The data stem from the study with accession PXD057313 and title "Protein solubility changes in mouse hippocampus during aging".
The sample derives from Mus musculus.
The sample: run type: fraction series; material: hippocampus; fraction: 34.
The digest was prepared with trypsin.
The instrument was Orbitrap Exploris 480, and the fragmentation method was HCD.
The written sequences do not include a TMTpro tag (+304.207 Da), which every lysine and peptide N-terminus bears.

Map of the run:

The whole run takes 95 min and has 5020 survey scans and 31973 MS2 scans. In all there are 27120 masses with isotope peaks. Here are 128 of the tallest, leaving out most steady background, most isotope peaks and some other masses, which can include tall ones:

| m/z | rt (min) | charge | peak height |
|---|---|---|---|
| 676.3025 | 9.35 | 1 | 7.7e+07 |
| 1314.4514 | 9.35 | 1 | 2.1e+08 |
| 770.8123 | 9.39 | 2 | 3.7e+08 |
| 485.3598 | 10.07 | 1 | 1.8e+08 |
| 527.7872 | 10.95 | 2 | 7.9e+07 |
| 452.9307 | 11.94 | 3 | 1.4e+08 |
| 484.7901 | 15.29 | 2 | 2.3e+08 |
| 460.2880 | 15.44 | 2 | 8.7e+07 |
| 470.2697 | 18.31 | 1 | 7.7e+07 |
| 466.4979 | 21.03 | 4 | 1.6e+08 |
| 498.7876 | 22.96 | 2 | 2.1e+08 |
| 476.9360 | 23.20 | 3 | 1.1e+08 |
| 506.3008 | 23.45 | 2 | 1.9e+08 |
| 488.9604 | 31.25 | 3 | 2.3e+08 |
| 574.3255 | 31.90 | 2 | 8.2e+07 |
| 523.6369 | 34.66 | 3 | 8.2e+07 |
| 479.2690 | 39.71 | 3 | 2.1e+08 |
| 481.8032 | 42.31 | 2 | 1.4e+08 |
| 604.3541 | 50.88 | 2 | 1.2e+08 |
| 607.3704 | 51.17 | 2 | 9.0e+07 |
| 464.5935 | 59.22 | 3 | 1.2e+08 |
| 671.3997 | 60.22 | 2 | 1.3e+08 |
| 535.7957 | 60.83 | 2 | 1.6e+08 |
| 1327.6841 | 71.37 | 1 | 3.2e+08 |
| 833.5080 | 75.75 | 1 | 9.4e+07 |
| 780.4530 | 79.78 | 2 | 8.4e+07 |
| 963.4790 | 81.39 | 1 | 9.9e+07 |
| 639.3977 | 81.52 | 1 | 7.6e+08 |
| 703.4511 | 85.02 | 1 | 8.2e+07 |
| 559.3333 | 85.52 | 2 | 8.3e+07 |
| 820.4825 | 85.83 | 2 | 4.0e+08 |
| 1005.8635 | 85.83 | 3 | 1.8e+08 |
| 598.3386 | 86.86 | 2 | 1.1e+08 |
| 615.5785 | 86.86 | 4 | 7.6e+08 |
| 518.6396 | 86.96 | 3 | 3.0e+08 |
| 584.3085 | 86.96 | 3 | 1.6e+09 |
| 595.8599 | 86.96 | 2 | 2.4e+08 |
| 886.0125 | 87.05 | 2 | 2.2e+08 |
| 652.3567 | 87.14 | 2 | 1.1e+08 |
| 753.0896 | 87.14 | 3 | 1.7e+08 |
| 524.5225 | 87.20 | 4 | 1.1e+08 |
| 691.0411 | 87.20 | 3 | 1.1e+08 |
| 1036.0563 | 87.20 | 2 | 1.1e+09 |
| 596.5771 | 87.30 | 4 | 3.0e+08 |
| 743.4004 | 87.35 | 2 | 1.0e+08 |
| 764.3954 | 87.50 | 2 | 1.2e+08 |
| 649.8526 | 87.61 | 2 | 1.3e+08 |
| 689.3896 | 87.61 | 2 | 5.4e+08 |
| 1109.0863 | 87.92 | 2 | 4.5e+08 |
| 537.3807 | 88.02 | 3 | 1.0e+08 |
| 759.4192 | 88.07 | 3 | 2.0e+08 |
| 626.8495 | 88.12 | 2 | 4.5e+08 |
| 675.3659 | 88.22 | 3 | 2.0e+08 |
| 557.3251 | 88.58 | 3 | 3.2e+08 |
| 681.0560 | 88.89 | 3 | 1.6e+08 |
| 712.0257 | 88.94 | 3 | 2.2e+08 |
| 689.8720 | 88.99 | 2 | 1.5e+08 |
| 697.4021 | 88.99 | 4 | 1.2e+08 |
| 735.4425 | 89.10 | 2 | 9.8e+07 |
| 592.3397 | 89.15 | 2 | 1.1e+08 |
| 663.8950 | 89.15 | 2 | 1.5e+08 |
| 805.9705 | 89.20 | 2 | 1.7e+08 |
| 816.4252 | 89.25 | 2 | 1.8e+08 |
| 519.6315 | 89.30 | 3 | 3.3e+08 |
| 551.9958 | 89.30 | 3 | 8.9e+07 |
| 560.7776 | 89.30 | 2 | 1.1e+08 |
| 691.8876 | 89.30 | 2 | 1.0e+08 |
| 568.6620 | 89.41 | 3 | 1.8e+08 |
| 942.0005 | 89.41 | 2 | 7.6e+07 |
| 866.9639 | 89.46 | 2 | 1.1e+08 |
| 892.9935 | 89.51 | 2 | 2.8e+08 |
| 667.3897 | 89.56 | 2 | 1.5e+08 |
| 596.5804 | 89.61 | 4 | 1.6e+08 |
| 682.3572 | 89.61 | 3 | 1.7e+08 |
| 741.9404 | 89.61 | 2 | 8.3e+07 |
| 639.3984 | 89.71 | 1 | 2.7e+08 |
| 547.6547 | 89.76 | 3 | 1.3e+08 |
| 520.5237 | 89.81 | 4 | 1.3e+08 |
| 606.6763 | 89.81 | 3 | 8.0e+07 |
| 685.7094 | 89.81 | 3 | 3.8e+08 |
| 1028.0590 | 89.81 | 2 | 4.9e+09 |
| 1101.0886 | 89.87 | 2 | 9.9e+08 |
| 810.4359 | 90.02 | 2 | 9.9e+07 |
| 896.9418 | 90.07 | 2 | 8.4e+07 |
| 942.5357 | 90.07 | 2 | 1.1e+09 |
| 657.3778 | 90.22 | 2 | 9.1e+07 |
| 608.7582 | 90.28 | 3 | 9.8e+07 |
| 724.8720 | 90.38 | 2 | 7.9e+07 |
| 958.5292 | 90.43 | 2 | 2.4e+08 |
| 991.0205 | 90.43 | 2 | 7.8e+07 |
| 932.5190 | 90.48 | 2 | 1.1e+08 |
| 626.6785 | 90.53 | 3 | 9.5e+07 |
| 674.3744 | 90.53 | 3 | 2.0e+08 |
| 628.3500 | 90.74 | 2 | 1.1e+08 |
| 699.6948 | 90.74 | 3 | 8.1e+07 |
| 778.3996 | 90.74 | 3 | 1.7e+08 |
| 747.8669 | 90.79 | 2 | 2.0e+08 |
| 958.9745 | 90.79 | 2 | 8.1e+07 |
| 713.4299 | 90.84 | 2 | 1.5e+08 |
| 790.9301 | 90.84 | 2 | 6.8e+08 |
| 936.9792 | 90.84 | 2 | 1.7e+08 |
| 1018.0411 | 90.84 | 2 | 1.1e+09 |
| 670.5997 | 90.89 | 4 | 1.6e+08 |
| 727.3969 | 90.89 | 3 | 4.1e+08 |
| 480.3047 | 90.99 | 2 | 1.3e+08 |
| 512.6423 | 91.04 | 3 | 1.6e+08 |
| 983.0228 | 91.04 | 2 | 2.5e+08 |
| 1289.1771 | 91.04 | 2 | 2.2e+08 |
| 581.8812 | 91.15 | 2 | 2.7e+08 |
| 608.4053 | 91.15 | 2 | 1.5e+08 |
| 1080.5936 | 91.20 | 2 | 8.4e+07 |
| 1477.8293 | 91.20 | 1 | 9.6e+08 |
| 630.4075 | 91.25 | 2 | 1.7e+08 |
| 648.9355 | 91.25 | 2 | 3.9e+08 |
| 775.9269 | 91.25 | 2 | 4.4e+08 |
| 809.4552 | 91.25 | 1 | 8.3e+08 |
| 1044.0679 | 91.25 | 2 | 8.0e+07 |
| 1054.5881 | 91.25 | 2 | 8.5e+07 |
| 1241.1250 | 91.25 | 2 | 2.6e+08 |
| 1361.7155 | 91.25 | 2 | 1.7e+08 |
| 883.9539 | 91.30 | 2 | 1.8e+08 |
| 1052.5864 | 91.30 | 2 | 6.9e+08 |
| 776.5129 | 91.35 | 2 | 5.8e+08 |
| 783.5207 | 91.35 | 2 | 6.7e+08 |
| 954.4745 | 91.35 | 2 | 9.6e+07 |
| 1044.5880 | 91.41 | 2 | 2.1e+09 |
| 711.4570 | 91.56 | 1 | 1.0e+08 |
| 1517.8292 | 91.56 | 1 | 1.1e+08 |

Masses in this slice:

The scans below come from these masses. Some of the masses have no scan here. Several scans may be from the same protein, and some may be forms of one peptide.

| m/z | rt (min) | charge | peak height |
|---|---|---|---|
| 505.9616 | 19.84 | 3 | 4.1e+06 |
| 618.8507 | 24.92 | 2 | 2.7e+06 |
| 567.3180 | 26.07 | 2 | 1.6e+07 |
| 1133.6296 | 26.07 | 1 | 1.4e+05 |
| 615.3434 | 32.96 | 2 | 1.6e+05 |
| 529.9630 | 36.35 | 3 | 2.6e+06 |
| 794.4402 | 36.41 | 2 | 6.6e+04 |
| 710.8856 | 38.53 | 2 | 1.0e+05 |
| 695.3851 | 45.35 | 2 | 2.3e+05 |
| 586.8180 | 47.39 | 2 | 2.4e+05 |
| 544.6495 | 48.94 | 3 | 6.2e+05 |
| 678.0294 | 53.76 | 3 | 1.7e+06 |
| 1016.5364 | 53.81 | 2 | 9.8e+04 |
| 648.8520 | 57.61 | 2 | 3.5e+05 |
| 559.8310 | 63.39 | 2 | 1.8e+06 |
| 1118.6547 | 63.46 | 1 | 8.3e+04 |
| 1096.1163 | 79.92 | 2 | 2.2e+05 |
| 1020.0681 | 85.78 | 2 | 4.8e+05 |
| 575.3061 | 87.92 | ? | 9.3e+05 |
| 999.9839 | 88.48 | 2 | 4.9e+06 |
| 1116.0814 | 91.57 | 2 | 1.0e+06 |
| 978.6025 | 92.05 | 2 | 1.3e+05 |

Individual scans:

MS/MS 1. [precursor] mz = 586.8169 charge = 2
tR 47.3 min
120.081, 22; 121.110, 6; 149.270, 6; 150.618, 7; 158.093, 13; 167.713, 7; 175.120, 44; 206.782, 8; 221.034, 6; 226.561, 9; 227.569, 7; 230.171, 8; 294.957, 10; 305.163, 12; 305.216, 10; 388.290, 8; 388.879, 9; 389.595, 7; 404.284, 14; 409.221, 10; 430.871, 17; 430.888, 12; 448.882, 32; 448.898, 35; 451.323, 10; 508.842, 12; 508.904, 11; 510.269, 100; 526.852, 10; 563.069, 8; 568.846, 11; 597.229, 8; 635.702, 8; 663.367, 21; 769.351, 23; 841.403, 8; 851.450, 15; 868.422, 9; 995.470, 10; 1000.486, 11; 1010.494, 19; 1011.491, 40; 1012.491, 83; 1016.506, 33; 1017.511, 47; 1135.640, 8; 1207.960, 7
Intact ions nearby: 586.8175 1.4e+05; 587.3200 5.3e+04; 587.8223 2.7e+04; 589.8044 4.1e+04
Best hit: VSGDTSFR
Probability correct: 0.98
From: Protocadherin-8 (Pcdh8, Q7TSK3)
Labelled peaks: imm(F) 120.081 | y1-NH3 158.093 | y1 175.120 | y2-NH3 305.163 | intact tag 305.216 | b1 404.284 | y3 409.221 | y4 510.269 | b4 663.367 | y7 769.351 | b6 851.450

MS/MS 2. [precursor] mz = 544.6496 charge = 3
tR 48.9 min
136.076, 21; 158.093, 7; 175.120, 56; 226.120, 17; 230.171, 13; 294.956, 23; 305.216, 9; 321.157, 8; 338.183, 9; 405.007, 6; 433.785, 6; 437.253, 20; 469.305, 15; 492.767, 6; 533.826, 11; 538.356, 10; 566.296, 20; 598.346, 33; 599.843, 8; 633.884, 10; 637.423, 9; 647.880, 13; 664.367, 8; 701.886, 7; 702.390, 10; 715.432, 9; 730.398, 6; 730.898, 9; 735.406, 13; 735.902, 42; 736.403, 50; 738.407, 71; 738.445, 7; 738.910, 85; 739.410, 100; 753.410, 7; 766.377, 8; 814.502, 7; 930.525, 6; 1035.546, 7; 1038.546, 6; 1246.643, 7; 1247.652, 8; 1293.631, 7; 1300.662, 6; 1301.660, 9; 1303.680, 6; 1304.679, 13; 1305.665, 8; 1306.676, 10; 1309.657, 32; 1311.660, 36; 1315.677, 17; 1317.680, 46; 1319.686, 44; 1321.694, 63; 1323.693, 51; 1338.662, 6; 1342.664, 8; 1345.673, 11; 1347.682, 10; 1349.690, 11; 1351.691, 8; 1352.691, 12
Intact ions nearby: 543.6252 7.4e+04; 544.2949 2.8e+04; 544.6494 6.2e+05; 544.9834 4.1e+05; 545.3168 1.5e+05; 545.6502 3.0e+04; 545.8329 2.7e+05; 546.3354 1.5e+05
Best hit: EKAEEVYR
Probability correct: 0.99
From: Charged multivesicular body protein 7 (Chmp7, Q8R1T1)
Labelled peaks: imm(Y) 136.076 | y1-NH3 158.093 | y1 175.120 | intact tag 305.216 | y2-NH3 321.157 | y2 338.183 | b2++ 433.785 | y3 437.253 | b3++ 469.305 | b4++ 533.826 | y4 566.296 | b5++ 598.346 | y7++ 599.843 | b6++ 647.880 | y6 766.377

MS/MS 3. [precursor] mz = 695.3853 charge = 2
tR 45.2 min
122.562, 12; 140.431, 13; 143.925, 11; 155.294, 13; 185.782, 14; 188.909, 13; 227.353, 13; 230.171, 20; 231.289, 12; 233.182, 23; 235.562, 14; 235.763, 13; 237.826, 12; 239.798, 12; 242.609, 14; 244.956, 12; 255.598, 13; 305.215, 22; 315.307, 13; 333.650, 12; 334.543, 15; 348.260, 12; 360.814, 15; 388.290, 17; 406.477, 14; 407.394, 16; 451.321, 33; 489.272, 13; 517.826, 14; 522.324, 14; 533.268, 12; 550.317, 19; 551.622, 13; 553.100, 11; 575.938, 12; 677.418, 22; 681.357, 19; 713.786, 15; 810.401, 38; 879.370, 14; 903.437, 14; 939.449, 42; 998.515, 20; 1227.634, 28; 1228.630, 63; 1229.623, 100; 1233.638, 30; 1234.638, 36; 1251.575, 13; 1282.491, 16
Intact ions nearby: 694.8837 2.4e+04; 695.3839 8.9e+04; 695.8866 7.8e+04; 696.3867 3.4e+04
Best hit: SASMEEK
Probability correct: 0.95
From: Regulator of nonsense transcripts 2 (Upf2, A2AT37)
Labelled peaks: intact tag 305.215 | y1 451.321 | a3 522.324 | b3 550.317 | b4 681.357 | b5 810.401 | b6 939.449 | y6 998.515

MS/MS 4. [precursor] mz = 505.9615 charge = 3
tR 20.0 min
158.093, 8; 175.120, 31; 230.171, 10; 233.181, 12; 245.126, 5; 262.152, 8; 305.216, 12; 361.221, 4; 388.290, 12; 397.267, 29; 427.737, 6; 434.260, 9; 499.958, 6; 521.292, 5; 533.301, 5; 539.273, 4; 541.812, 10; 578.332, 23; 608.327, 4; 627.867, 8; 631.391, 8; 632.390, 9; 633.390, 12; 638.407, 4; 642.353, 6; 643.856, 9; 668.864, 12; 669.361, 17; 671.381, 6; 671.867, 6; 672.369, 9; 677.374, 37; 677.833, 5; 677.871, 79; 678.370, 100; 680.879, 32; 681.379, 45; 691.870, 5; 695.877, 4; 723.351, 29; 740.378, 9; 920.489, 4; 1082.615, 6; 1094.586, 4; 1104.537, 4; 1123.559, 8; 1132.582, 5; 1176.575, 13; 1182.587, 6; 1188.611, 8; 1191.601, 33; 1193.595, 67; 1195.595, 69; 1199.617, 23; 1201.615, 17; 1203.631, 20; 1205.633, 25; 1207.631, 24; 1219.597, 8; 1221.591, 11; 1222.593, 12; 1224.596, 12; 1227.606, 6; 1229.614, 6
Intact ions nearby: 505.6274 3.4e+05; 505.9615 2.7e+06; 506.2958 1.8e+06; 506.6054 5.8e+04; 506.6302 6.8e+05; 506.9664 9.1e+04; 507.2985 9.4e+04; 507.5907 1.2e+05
Best hit: ESSDKVSR
Probability correct: 0.99
From: Microtubule-associated protein 1B (Map1b, P14873)
Labelled peaks: y1-NH3 158.093 | y1 175.120 | y2-NH3 245.126 | y2 262.152 | intact tag 305.216 | y3 361.221 | y4++ 397.267 | b1 434.260 | parent-H2O+++ 499.958 | b2 521.292 | y7-NH3++ 533.301 | y7++ 541.812 | b5++ 578.332 | b3 608.327 | b6++ 627.867 | b7++ 671.381 | b4 723.351 | y7 1082.615

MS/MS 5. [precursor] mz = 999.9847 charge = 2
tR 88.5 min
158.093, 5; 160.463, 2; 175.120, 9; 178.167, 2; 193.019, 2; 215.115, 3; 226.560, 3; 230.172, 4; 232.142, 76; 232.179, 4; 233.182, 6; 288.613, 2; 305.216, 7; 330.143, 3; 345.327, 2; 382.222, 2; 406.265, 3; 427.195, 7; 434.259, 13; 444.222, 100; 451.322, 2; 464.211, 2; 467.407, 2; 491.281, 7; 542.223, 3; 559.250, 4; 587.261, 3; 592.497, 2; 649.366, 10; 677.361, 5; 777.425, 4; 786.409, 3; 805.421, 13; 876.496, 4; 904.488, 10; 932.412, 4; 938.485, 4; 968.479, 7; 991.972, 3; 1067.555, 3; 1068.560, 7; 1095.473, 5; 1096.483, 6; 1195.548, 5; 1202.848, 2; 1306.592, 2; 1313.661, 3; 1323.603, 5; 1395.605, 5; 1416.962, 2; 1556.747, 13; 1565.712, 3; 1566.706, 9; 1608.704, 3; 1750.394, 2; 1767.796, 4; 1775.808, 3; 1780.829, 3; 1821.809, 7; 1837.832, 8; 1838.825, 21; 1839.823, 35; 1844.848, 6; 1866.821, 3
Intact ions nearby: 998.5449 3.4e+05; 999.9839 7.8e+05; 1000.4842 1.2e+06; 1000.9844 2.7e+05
Best hit: EGWQVYSSAQDPDGR
Probability correct: 0.99
From: Noelin-3 (Olfm3, P63056)
Labelled peaks: y1-NH3 158.093 | y1 175.120 | y2-NH3 215.115 | y2 232.142 | intact tag 305.216 | y3-NH3 330.143 | a1 406.265 | y4-NH3 427.195 | b1 434.259 | y4 444.222 | b2 491.281 | y5-NH3 542.223 | y5 559.250 | a3 649.366 | b3 677.361 | a4 777.425 | b4 805.421 | a5 876.496 | b5 904.488 | y9 932.412 | b6 1067.555 | y10 1095.473 | y10 M+1 1096.483 | y14 1565.712

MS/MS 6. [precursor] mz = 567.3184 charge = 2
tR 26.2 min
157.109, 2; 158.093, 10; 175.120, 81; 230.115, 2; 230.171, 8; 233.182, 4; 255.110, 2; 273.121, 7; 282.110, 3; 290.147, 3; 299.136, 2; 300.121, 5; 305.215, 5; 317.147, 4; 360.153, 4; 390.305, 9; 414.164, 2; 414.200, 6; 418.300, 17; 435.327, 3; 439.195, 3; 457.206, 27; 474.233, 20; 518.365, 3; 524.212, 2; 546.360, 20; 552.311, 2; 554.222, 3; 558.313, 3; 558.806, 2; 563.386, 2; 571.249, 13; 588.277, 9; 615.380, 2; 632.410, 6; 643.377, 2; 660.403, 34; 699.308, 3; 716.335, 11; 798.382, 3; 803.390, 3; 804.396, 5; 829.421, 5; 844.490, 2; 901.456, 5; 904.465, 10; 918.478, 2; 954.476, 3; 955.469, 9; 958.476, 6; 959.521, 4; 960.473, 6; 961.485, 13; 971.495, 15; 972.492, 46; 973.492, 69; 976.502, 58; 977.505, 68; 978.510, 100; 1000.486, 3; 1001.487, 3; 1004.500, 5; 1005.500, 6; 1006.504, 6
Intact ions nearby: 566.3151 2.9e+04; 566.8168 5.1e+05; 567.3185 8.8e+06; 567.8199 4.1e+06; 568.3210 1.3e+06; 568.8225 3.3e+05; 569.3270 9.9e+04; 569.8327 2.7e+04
Best hit: LQNPSDR
Probability correct: 0.99
From: Vesicle-associated membrane protein-associated protein A (Vapa, Q9WV55)
Labelled peaks: y1-H2O 157.109 | y1-NH3 158.093 | y1 175.120 | y2-NH3 273.121 | internal PSD-H2O 282.110 | y2 290.147 | internal NPS 299.136 | internal PSD 300.121 | intact tag 305.215 | y3-NH3 360.153 | a1 390.305 | internal NPSD 414.164 | b1 418.300 | y4-NH3 457.206 | y4 474.233 | a2 518.365 | b2 546.360 | parent-H2O++ 558.313 | parent-NH3++ 558.806 | y5-NH3 571.249 | y5 588.277 | a3 632.410 | b3-NH3 643.377 | b3 660.403 | y6-NH3 699.308 | y6 716.335 | b5 844.490 | b6 959.521

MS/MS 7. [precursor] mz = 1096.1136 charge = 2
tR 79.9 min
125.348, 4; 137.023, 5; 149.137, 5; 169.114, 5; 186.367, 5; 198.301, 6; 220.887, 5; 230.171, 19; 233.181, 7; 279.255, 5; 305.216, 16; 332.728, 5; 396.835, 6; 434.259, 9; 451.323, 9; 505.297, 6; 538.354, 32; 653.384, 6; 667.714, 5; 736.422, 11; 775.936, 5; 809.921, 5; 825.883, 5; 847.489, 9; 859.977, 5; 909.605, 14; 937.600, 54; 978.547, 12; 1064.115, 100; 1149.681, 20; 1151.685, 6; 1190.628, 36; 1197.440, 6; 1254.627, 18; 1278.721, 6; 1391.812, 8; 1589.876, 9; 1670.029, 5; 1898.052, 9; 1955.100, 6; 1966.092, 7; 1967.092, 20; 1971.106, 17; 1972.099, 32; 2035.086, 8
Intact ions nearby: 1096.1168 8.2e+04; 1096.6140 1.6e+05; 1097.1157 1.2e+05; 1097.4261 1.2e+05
Best hit: EAKPDELM(ox)DSK
Probability correct: 0.90
Other candidates: EAKPEDLM(ox)DSK (confidence 0.05)
The evidence is split between these peptides.
From: Vesicle-associated membrane protein-associated protein A (Vapa, Q9WV55)
Labelled peaks (best match): intact tag 305.216 | b1 434.259 | y1 451.323 | b2 505.297 | y2 538.354 | y3 653.384 | y4-CH4SO 736.422 | a3 909.605 | b3 937.600 | y6-CH4SO 978.547 | parent-CH4SO++ 1064.115 | b5 1149.681 | y8-CH4SO 1190.628 | y8 1254.627 | b6 1278.721 | b7 1391.812 | b9-CH4SO 1589.876

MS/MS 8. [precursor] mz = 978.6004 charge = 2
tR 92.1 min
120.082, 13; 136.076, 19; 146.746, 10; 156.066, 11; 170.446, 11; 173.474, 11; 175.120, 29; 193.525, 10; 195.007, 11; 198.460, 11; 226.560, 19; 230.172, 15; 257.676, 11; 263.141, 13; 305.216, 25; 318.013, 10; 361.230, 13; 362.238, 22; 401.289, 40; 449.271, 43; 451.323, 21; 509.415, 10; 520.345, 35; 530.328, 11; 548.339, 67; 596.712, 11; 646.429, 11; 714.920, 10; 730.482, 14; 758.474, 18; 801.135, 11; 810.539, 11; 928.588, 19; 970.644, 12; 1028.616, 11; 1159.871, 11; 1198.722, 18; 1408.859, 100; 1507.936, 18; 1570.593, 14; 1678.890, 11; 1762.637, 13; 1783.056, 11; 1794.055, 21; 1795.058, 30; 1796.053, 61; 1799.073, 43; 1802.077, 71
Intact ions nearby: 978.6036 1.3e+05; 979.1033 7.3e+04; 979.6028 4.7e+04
Best hit: GSVPLGLATVLQDLLR
Probability correct: 0.90
From: Charged multivesicular body protein 7 (Chmp7, Q8R1T1)
Labelled peaks: y1 175.120 | intact tag 305.216 | b1 362.238 | y3 401.289 | b2 449.271 | a3 520.345 | b3-H2O 530.328 | b3 548.339 | a5 730.482 | b5 758.474 | b7 928.588 | y9 1028.616 | y11 1198.722 | y13 1408.859 | y14 1507.936

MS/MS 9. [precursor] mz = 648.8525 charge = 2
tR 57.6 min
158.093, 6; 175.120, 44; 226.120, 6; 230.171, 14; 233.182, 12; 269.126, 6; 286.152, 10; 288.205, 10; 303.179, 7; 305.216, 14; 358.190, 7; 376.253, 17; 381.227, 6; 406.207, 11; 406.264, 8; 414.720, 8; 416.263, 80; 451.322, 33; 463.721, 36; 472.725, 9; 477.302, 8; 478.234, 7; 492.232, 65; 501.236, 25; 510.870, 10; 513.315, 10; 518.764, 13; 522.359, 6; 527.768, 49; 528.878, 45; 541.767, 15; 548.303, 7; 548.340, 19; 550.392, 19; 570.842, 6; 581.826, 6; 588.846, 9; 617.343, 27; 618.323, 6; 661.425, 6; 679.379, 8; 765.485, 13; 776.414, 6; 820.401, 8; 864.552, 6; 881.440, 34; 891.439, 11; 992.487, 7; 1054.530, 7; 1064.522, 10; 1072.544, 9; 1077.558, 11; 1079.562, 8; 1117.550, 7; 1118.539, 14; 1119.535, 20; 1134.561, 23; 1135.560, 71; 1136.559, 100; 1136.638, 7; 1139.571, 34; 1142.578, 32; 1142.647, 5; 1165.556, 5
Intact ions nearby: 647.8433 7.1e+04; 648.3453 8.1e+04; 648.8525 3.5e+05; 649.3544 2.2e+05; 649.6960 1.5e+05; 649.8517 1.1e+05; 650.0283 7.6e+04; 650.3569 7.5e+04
Best hit: TAAMSDLQR
Probability correct: 0.99
From: Fibroblast growth factor receptor substrate 3 (Frs3, Q91WJ0)
Labelled peaks: y1-NH3 158.093 | y1 175.120 | y2-NH3 286.152 | y2 303.179 | intact tag 305.216 | b1 406.264 | y3 416.263 | b2 477.302 | b3 548.340 | y5 618.323 | b4 679.379 | y7 820.401 | b6 881.440 | y8 891.439

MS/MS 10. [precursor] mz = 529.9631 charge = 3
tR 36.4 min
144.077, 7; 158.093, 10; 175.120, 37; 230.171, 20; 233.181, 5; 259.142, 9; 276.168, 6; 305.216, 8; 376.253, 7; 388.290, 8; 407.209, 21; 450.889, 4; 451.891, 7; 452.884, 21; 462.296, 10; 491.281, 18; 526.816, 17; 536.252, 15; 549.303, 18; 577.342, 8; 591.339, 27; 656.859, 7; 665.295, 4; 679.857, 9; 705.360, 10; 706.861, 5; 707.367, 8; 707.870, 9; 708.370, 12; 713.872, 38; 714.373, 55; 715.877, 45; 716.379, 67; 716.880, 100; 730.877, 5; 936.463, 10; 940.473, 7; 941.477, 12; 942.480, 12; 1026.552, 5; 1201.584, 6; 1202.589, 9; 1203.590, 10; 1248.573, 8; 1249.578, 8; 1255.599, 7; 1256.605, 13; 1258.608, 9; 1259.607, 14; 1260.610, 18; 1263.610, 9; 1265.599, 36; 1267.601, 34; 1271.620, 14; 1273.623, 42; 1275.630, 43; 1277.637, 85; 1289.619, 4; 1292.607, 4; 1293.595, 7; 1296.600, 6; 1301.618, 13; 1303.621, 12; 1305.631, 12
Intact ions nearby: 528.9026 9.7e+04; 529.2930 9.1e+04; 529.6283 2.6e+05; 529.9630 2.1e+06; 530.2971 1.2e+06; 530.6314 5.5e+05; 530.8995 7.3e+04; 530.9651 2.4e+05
Best hit: ADKEEMTR
Probability correct: 0.99
From: V-type proton ATPase subunit C 1 (Atp6v1c1, Q9Z1G3)
Labelled peaks: y1-NH3 158.093 | y1 175.120 | y2-NH3 259.142 | y2 276.168 | intact tag 305.216 | b1 376.253 | y3 407.209 | b3++ 462.296 | b2 491.281 | b4++ 526.816 | y4 536.252 | y6++ 549.303 | b5++ 591.339 | b6++ 656.859 | y5 665.295

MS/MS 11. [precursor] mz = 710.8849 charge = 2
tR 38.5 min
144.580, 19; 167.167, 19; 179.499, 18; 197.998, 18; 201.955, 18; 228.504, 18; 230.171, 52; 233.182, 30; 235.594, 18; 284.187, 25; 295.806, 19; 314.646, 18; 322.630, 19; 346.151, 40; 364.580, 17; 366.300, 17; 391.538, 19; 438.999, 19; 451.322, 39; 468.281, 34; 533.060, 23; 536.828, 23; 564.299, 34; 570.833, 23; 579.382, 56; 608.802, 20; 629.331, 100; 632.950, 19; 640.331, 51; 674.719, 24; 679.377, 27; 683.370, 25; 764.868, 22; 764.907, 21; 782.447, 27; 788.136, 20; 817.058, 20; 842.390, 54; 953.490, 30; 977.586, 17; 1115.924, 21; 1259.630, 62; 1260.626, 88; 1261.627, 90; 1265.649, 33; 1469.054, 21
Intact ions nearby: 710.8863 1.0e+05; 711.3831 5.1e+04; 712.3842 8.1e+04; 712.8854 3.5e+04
Best hit: YGDSDQK
Probability correct: 0.95
From: A kinase anchor protein 11 (Akap11, E9Q777)
Labelled peaks: y1 451.322 | b1 468.281 | y2 579.382 | b3 640.331 | b5 842.390 | y6 953.490

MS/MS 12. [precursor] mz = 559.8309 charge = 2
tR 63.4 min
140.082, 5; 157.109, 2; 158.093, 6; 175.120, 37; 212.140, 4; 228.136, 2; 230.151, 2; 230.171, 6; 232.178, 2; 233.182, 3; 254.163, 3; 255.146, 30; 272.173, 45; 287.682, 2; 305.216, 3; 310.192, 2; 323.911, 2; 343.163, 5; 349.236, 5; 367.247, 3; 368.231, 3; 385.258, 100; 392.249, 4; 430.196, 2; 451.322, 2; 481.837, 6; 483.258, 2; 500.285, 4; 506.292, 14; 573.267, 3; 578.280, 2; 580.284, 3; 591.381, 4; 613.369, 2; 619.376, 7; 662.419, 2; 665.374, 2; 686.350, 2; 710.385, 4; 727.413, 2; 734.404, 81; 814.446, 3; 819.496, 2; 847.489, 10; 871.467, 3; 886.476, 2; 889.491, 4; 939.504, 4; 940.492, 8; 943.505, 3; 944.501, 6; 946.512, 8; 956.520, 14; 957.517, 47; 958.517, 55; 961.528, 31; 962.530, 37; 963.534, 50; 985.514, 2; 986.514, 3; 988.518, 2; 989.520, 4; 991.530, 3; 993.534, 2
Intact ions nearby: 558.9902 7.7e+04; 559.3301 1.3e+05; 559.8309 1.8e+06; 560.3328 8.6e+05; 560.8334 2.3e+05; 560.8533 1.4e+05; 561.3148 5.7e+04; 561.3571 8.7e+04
Best hit: SNIDIPR
Probability correct: 0.99
From: Membrane-associated phosphatidylinositol transfer protein 2 (Pitpnm2, Q6ZPQ6)
Labelled peaks: y1-H2O 157.109 | y1-NH3 158.093 | y1 175.120 | internal NI 228.136 | y2-H2O 254.163 | y2-NH3 255.146 | y2 272.173 | intact tag 305.216 | internal NID 343.163 | y3-H2O 367.247 | y3-NH3 368.231 | y3 385.258 | b1 392.249 | y4-NH3 483.258 | y4 500.285 | b2 506.292 | a3 591.381 | y5 613.369 | b3 619.376 | y6-NH3 710.385 | y6 727.413 | b4 734.404 | a5 819.496 | b5 847.489

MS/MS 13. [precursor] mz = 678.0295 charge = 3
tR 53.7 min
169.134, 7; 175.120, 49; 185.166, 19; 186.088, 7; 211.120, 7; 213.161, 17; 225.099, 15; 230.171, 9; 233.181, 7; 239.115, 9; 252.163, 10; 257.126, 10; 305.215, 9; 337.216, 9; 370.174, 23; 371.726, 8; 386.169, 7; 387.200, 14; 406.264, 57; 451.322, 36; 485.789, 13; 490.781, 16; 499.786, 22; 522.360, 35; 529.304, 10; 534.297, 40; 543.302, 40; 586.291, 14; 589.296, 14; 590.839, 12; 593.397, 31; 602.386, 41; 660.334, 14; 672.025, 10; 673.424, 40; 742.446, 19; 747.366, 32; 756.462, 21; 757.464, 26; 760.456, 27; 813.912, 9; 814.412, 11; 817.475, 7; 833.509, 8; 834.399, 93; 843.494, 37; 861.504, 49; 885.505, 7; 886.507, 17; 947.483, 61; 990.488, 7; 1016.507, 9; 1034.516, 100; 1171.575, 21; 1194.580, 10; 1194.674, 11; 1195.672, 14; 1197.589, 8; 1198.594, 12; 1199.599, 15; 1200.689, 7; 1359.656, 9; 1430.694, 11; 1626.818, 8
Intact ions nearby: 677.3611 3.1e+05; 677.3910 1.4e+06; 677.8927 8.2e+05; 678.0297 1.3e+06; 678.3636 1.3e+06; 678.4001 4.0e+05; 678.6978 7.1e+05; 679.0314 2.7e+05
Best hit: TPVASTHSISSATTPDR
Probability correct: 0.99
From: MAP/microtubule affinity-regulating kinase 3 (Mark3, Q03141)
Labelled peaks: y1 175.120 | internal TH-CO 211.120 | internal HS 225.099 | internal TH 239.115 | intact tag 305.215 | y3-NH3 370.174 | y3 387.200 | b1 406.264 | b7-H2O++ 490.781 | b7++ 499.786 | b8-H2O++ 534.297 | b8++ 543.302 | y11++ 586.291 | y5 589.296 | b9-H2O++ 590.839 | b3 602.386 | y6 660.334 | parent-H2O+++ 672.025 | b4 673.424 | b5-H2O 742.446 | y7 747.366 | b5 760.456 | y16++ 813.912 | y16++ M+1 814.412 | a6 833.509 | y8 834.399 | b6-H2O 843.494 | b6 861.504 | y9 947.483 | y10-H2O 1016.507 | y10 1034.516 | y11 1171.575 | y13 1359.656 | y14 1430.694 | y16 1626.818

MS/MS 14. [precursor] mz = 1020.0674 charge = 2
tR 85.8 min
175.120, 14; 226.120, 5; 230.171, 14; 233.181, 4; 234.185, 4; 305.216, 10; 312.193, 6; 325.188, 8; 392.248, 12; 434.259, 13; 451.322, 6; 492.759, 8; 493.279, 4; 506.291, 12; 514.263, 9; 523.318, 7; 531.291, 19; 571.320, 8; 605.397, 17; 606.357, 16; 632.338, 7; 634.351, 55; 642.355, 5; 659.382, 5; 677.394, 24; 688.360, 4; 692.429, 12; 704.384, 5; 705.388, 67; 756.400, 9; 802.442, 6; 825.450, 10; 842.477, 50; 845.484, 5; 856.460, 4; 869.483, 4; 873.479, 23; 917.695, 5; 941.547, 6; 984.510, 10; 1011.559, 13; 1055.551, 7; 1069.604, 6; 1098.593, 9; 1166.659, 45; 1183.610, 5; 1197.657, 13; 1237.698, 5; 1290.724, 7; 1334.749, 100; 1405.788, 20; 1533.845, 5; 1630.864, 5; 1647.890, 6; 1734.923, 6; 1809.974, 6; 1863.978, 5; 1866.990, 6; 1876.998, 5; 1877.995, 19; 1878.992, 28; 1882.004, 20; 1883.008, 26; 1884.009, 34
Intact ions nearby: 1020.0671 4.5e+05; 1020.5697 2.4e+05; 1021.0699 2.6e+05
Best hit: SNQAPAPGAVPITPSTAR
Probability correct: 0.99
From: ATP-binding cassette sub-family A member 7 (Abca7, Q91V24)
Labelled peaks: y1 175.120 | internal APG 226.120 | intact tag 305.216 | internal PIT 312.193 | internal PGAV 325.188 | b1 392.248 | internal PAPGAV 493.279 | b2 506.291 | y5-NH3 514.263 | y5 531.291 | a3 606.357 | y6 632.338 | b3 634.351 | a4 677.394 | b4-NH3 688.360 | b4 705.388 | b5 802.442 | y8-NH3 825.450 | y8 842.477 | a6 845.484 | b6-NH3 856.460 | b6 873.479 | y9 941.547 | parent-NH3++ 1011.559 | y11 1069.604 | b9 1098.593 | y12 1166.659 | b10 1197.657 | y13 1237.698 | y14 1334.749 | y15 1405.788 | y16 1533.845 | y17-NH3 1630.864 | y17 1647.890

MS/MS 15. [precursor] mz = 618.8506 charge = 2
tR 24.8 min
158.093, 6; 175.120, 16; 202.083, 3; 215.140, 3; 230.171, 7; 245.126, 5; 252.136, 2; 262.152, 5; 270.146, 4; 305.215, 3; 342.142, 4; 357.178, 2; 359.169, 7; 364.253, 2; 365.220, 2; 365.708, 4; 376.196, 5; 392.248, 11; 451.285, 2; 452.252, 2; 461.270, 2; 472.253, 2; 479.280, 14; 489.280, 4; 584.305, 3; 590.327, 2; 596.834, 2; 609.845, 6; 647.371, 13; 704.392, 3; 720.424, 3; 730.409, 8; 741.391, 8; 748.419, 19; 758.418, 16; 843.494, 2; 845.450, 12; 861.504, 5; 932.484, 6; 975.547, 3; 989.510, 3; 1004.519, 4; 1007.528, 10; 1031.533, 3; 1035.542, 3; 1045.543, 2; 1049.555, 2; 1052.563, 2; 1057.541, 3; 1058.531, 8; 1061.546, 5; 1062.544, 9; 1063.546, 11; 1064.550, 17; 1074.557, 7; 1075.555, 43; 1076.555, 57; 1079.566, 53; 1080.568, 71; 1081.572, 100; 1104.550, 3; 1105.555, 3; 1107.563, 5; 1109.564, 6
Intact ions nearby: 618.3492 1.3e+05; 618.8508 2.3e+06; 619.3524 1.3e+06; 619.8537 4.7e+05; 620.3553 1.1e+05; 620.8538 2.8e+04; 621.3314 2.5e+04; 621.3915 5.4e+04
Best hit: EAAAGLGTSR
Probability correct: 0.60
From: Ankyrin repeat domain 37 (Ankrd37, A0A1B0GS31), if the peptide is right
Labelled peaks: y1-NH3 158.093 | y1 175.120 | y2-NH3 245.126 | y2 262.152 | intact tag 305.215 | y6 590.327 | parent-H2O++ 609.845 | b4 647.371 | b5 704.392 | b8 975.547

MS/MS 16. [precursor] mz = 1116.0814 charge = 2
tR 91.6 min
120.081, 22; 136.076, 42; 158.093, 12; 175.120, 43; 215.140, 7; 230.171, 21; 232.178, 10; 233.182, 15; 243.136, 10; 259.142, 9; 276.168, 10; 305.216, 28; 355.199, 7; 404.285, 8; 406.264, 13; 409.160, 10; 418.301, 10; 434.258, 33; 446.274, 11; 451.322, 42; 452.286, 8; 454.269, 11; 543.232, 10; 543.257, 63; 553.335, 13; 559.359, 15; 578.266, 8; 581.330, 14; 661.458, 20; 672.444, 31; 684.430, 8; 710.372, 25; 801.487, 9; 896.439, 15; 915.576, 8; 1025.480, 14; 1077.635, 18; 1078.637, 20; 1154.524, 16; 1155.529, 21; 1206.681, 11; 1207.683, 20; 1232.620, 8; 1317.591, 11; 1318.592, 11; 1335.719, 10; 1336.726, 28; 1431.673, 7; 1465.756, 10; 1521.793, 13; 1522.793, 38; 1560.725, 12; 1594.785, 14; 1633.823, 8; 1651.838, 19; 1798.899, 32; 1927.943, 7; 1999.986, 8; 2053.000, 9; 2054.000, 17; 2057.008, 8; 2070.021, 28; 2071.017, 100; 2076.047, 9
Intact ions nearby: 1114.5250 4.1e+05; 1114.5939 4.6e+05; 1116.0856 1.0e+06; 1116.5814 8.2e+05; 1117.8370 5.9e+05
Best hit: EFEGEEEYLEILGITR
Probability correct: 0.99
From: Limbic system-associated membrane protein (Lsamp, Q8BLK3)
Labelled peaks: imm(F) 120.081 | imm(Y) 136.076 | y1-NH3 158.093 | y1 175.120 | y2-NH3 259.142 | y2 276.168 | intact tag 305.216 | a1 406.264 | b1 434.258 | y4 446.274 | a2 553.335 | y5 559.359 | b2 581.330 | y6 672.444 | b3 710.372 | y7 801.487 | b5 896.439 | b6 1025.480 | y9 1077.635 | y9 M+1 1078.637 | b7 1154.524 | b7 M+1 1155.529 | y10 1206.681 | b8 1317.591 | b8 M+1 1318.592 | y11 1335.719 | y13 1521.793

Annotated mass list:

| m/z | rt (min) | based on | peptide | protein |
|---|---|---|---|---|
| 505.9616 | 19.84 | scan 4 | ESSDKVSR | Map1b |
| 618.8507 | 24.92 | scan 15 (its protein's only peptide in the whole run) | EAAAGLGTSR (uncertain) | Ankrd37, if the peptide is right (rests on one peptide) |
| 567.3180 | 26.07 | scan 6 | LQNPSDR | Vapa |
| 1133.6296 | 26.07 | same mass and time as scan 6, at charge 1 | LQNPSDR | Vapa |
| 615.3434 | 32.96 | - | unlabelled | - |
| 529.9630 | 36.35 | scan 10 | ADKEEMTR | Atp6v1c1 |
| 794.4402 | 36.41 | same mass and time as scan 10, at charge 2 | ADKEEMTR | Atp6v1c1 |
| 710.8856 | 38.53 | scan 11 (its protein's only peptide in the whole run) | YGDSDQK | Akap11 (rests on one peptide) |
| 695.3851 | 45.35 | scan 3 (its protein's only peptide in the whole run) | SASMEEK | Upf2 (rests on one peptide) |
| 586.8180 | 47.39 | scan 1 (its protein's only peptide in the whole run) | VSGDTSFR | Pcdh8 (rests on one peptide) |
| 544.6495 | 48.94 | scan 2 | EKAEEVYR | Chmp7 |
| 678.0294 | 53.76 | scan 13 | TPVASTHSISSATTPDR | Mark3 |
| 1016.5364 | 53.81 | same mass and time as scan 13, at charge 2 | TPVASTHSISSATTPDR | Mark3 |
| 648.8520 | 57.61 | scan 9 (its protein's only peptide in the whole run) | TAAMSDLQR | Frs3 (rests on one peptide) |
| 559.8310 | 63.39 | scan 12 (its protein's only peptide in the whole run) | SNIDIPR | Pitpnm2 (rests on one peptide) |
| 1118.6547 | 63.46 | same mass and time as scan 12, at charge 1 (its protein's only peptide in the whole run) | SNIDIPR | Pitpnm2 (rests on one peptide) |
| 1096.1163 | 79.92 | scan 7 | EAKPDELM(ox)DSK | Vapa |
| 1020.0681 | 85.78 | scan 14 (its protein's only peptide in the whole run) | SNQAPAPGAVPITPSTAR | Abca7 (rests on one peptide) |
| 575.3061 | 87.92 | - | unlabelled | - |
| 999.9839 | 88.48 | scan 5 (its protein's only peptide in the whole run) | EGWQVYSSAQDPDGR | Olfm3 (rests on one peptide) |
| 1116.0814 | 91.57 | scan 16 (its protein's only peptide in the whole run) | EFEGEEEYLEILGITR | Lsamp (rests on one peptide) |
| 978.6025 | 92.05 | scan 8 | GSVPLGLATVLQDLLR | Chmp7 |

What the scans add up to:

- Scans 2 and 8: 2 peptides of Charged multivesicular body protein 7 (Chmp7, Q8R1T1). These scans cover residues 85-100 and 158-165 of its 451 residues.
- Scans 6 and 7: 2 peptides of Vesicle-associated membrane protein-associated protein A (Vapa, Q9WV55). These scans cover residues 39-45 and 115-125 of its 249 residues.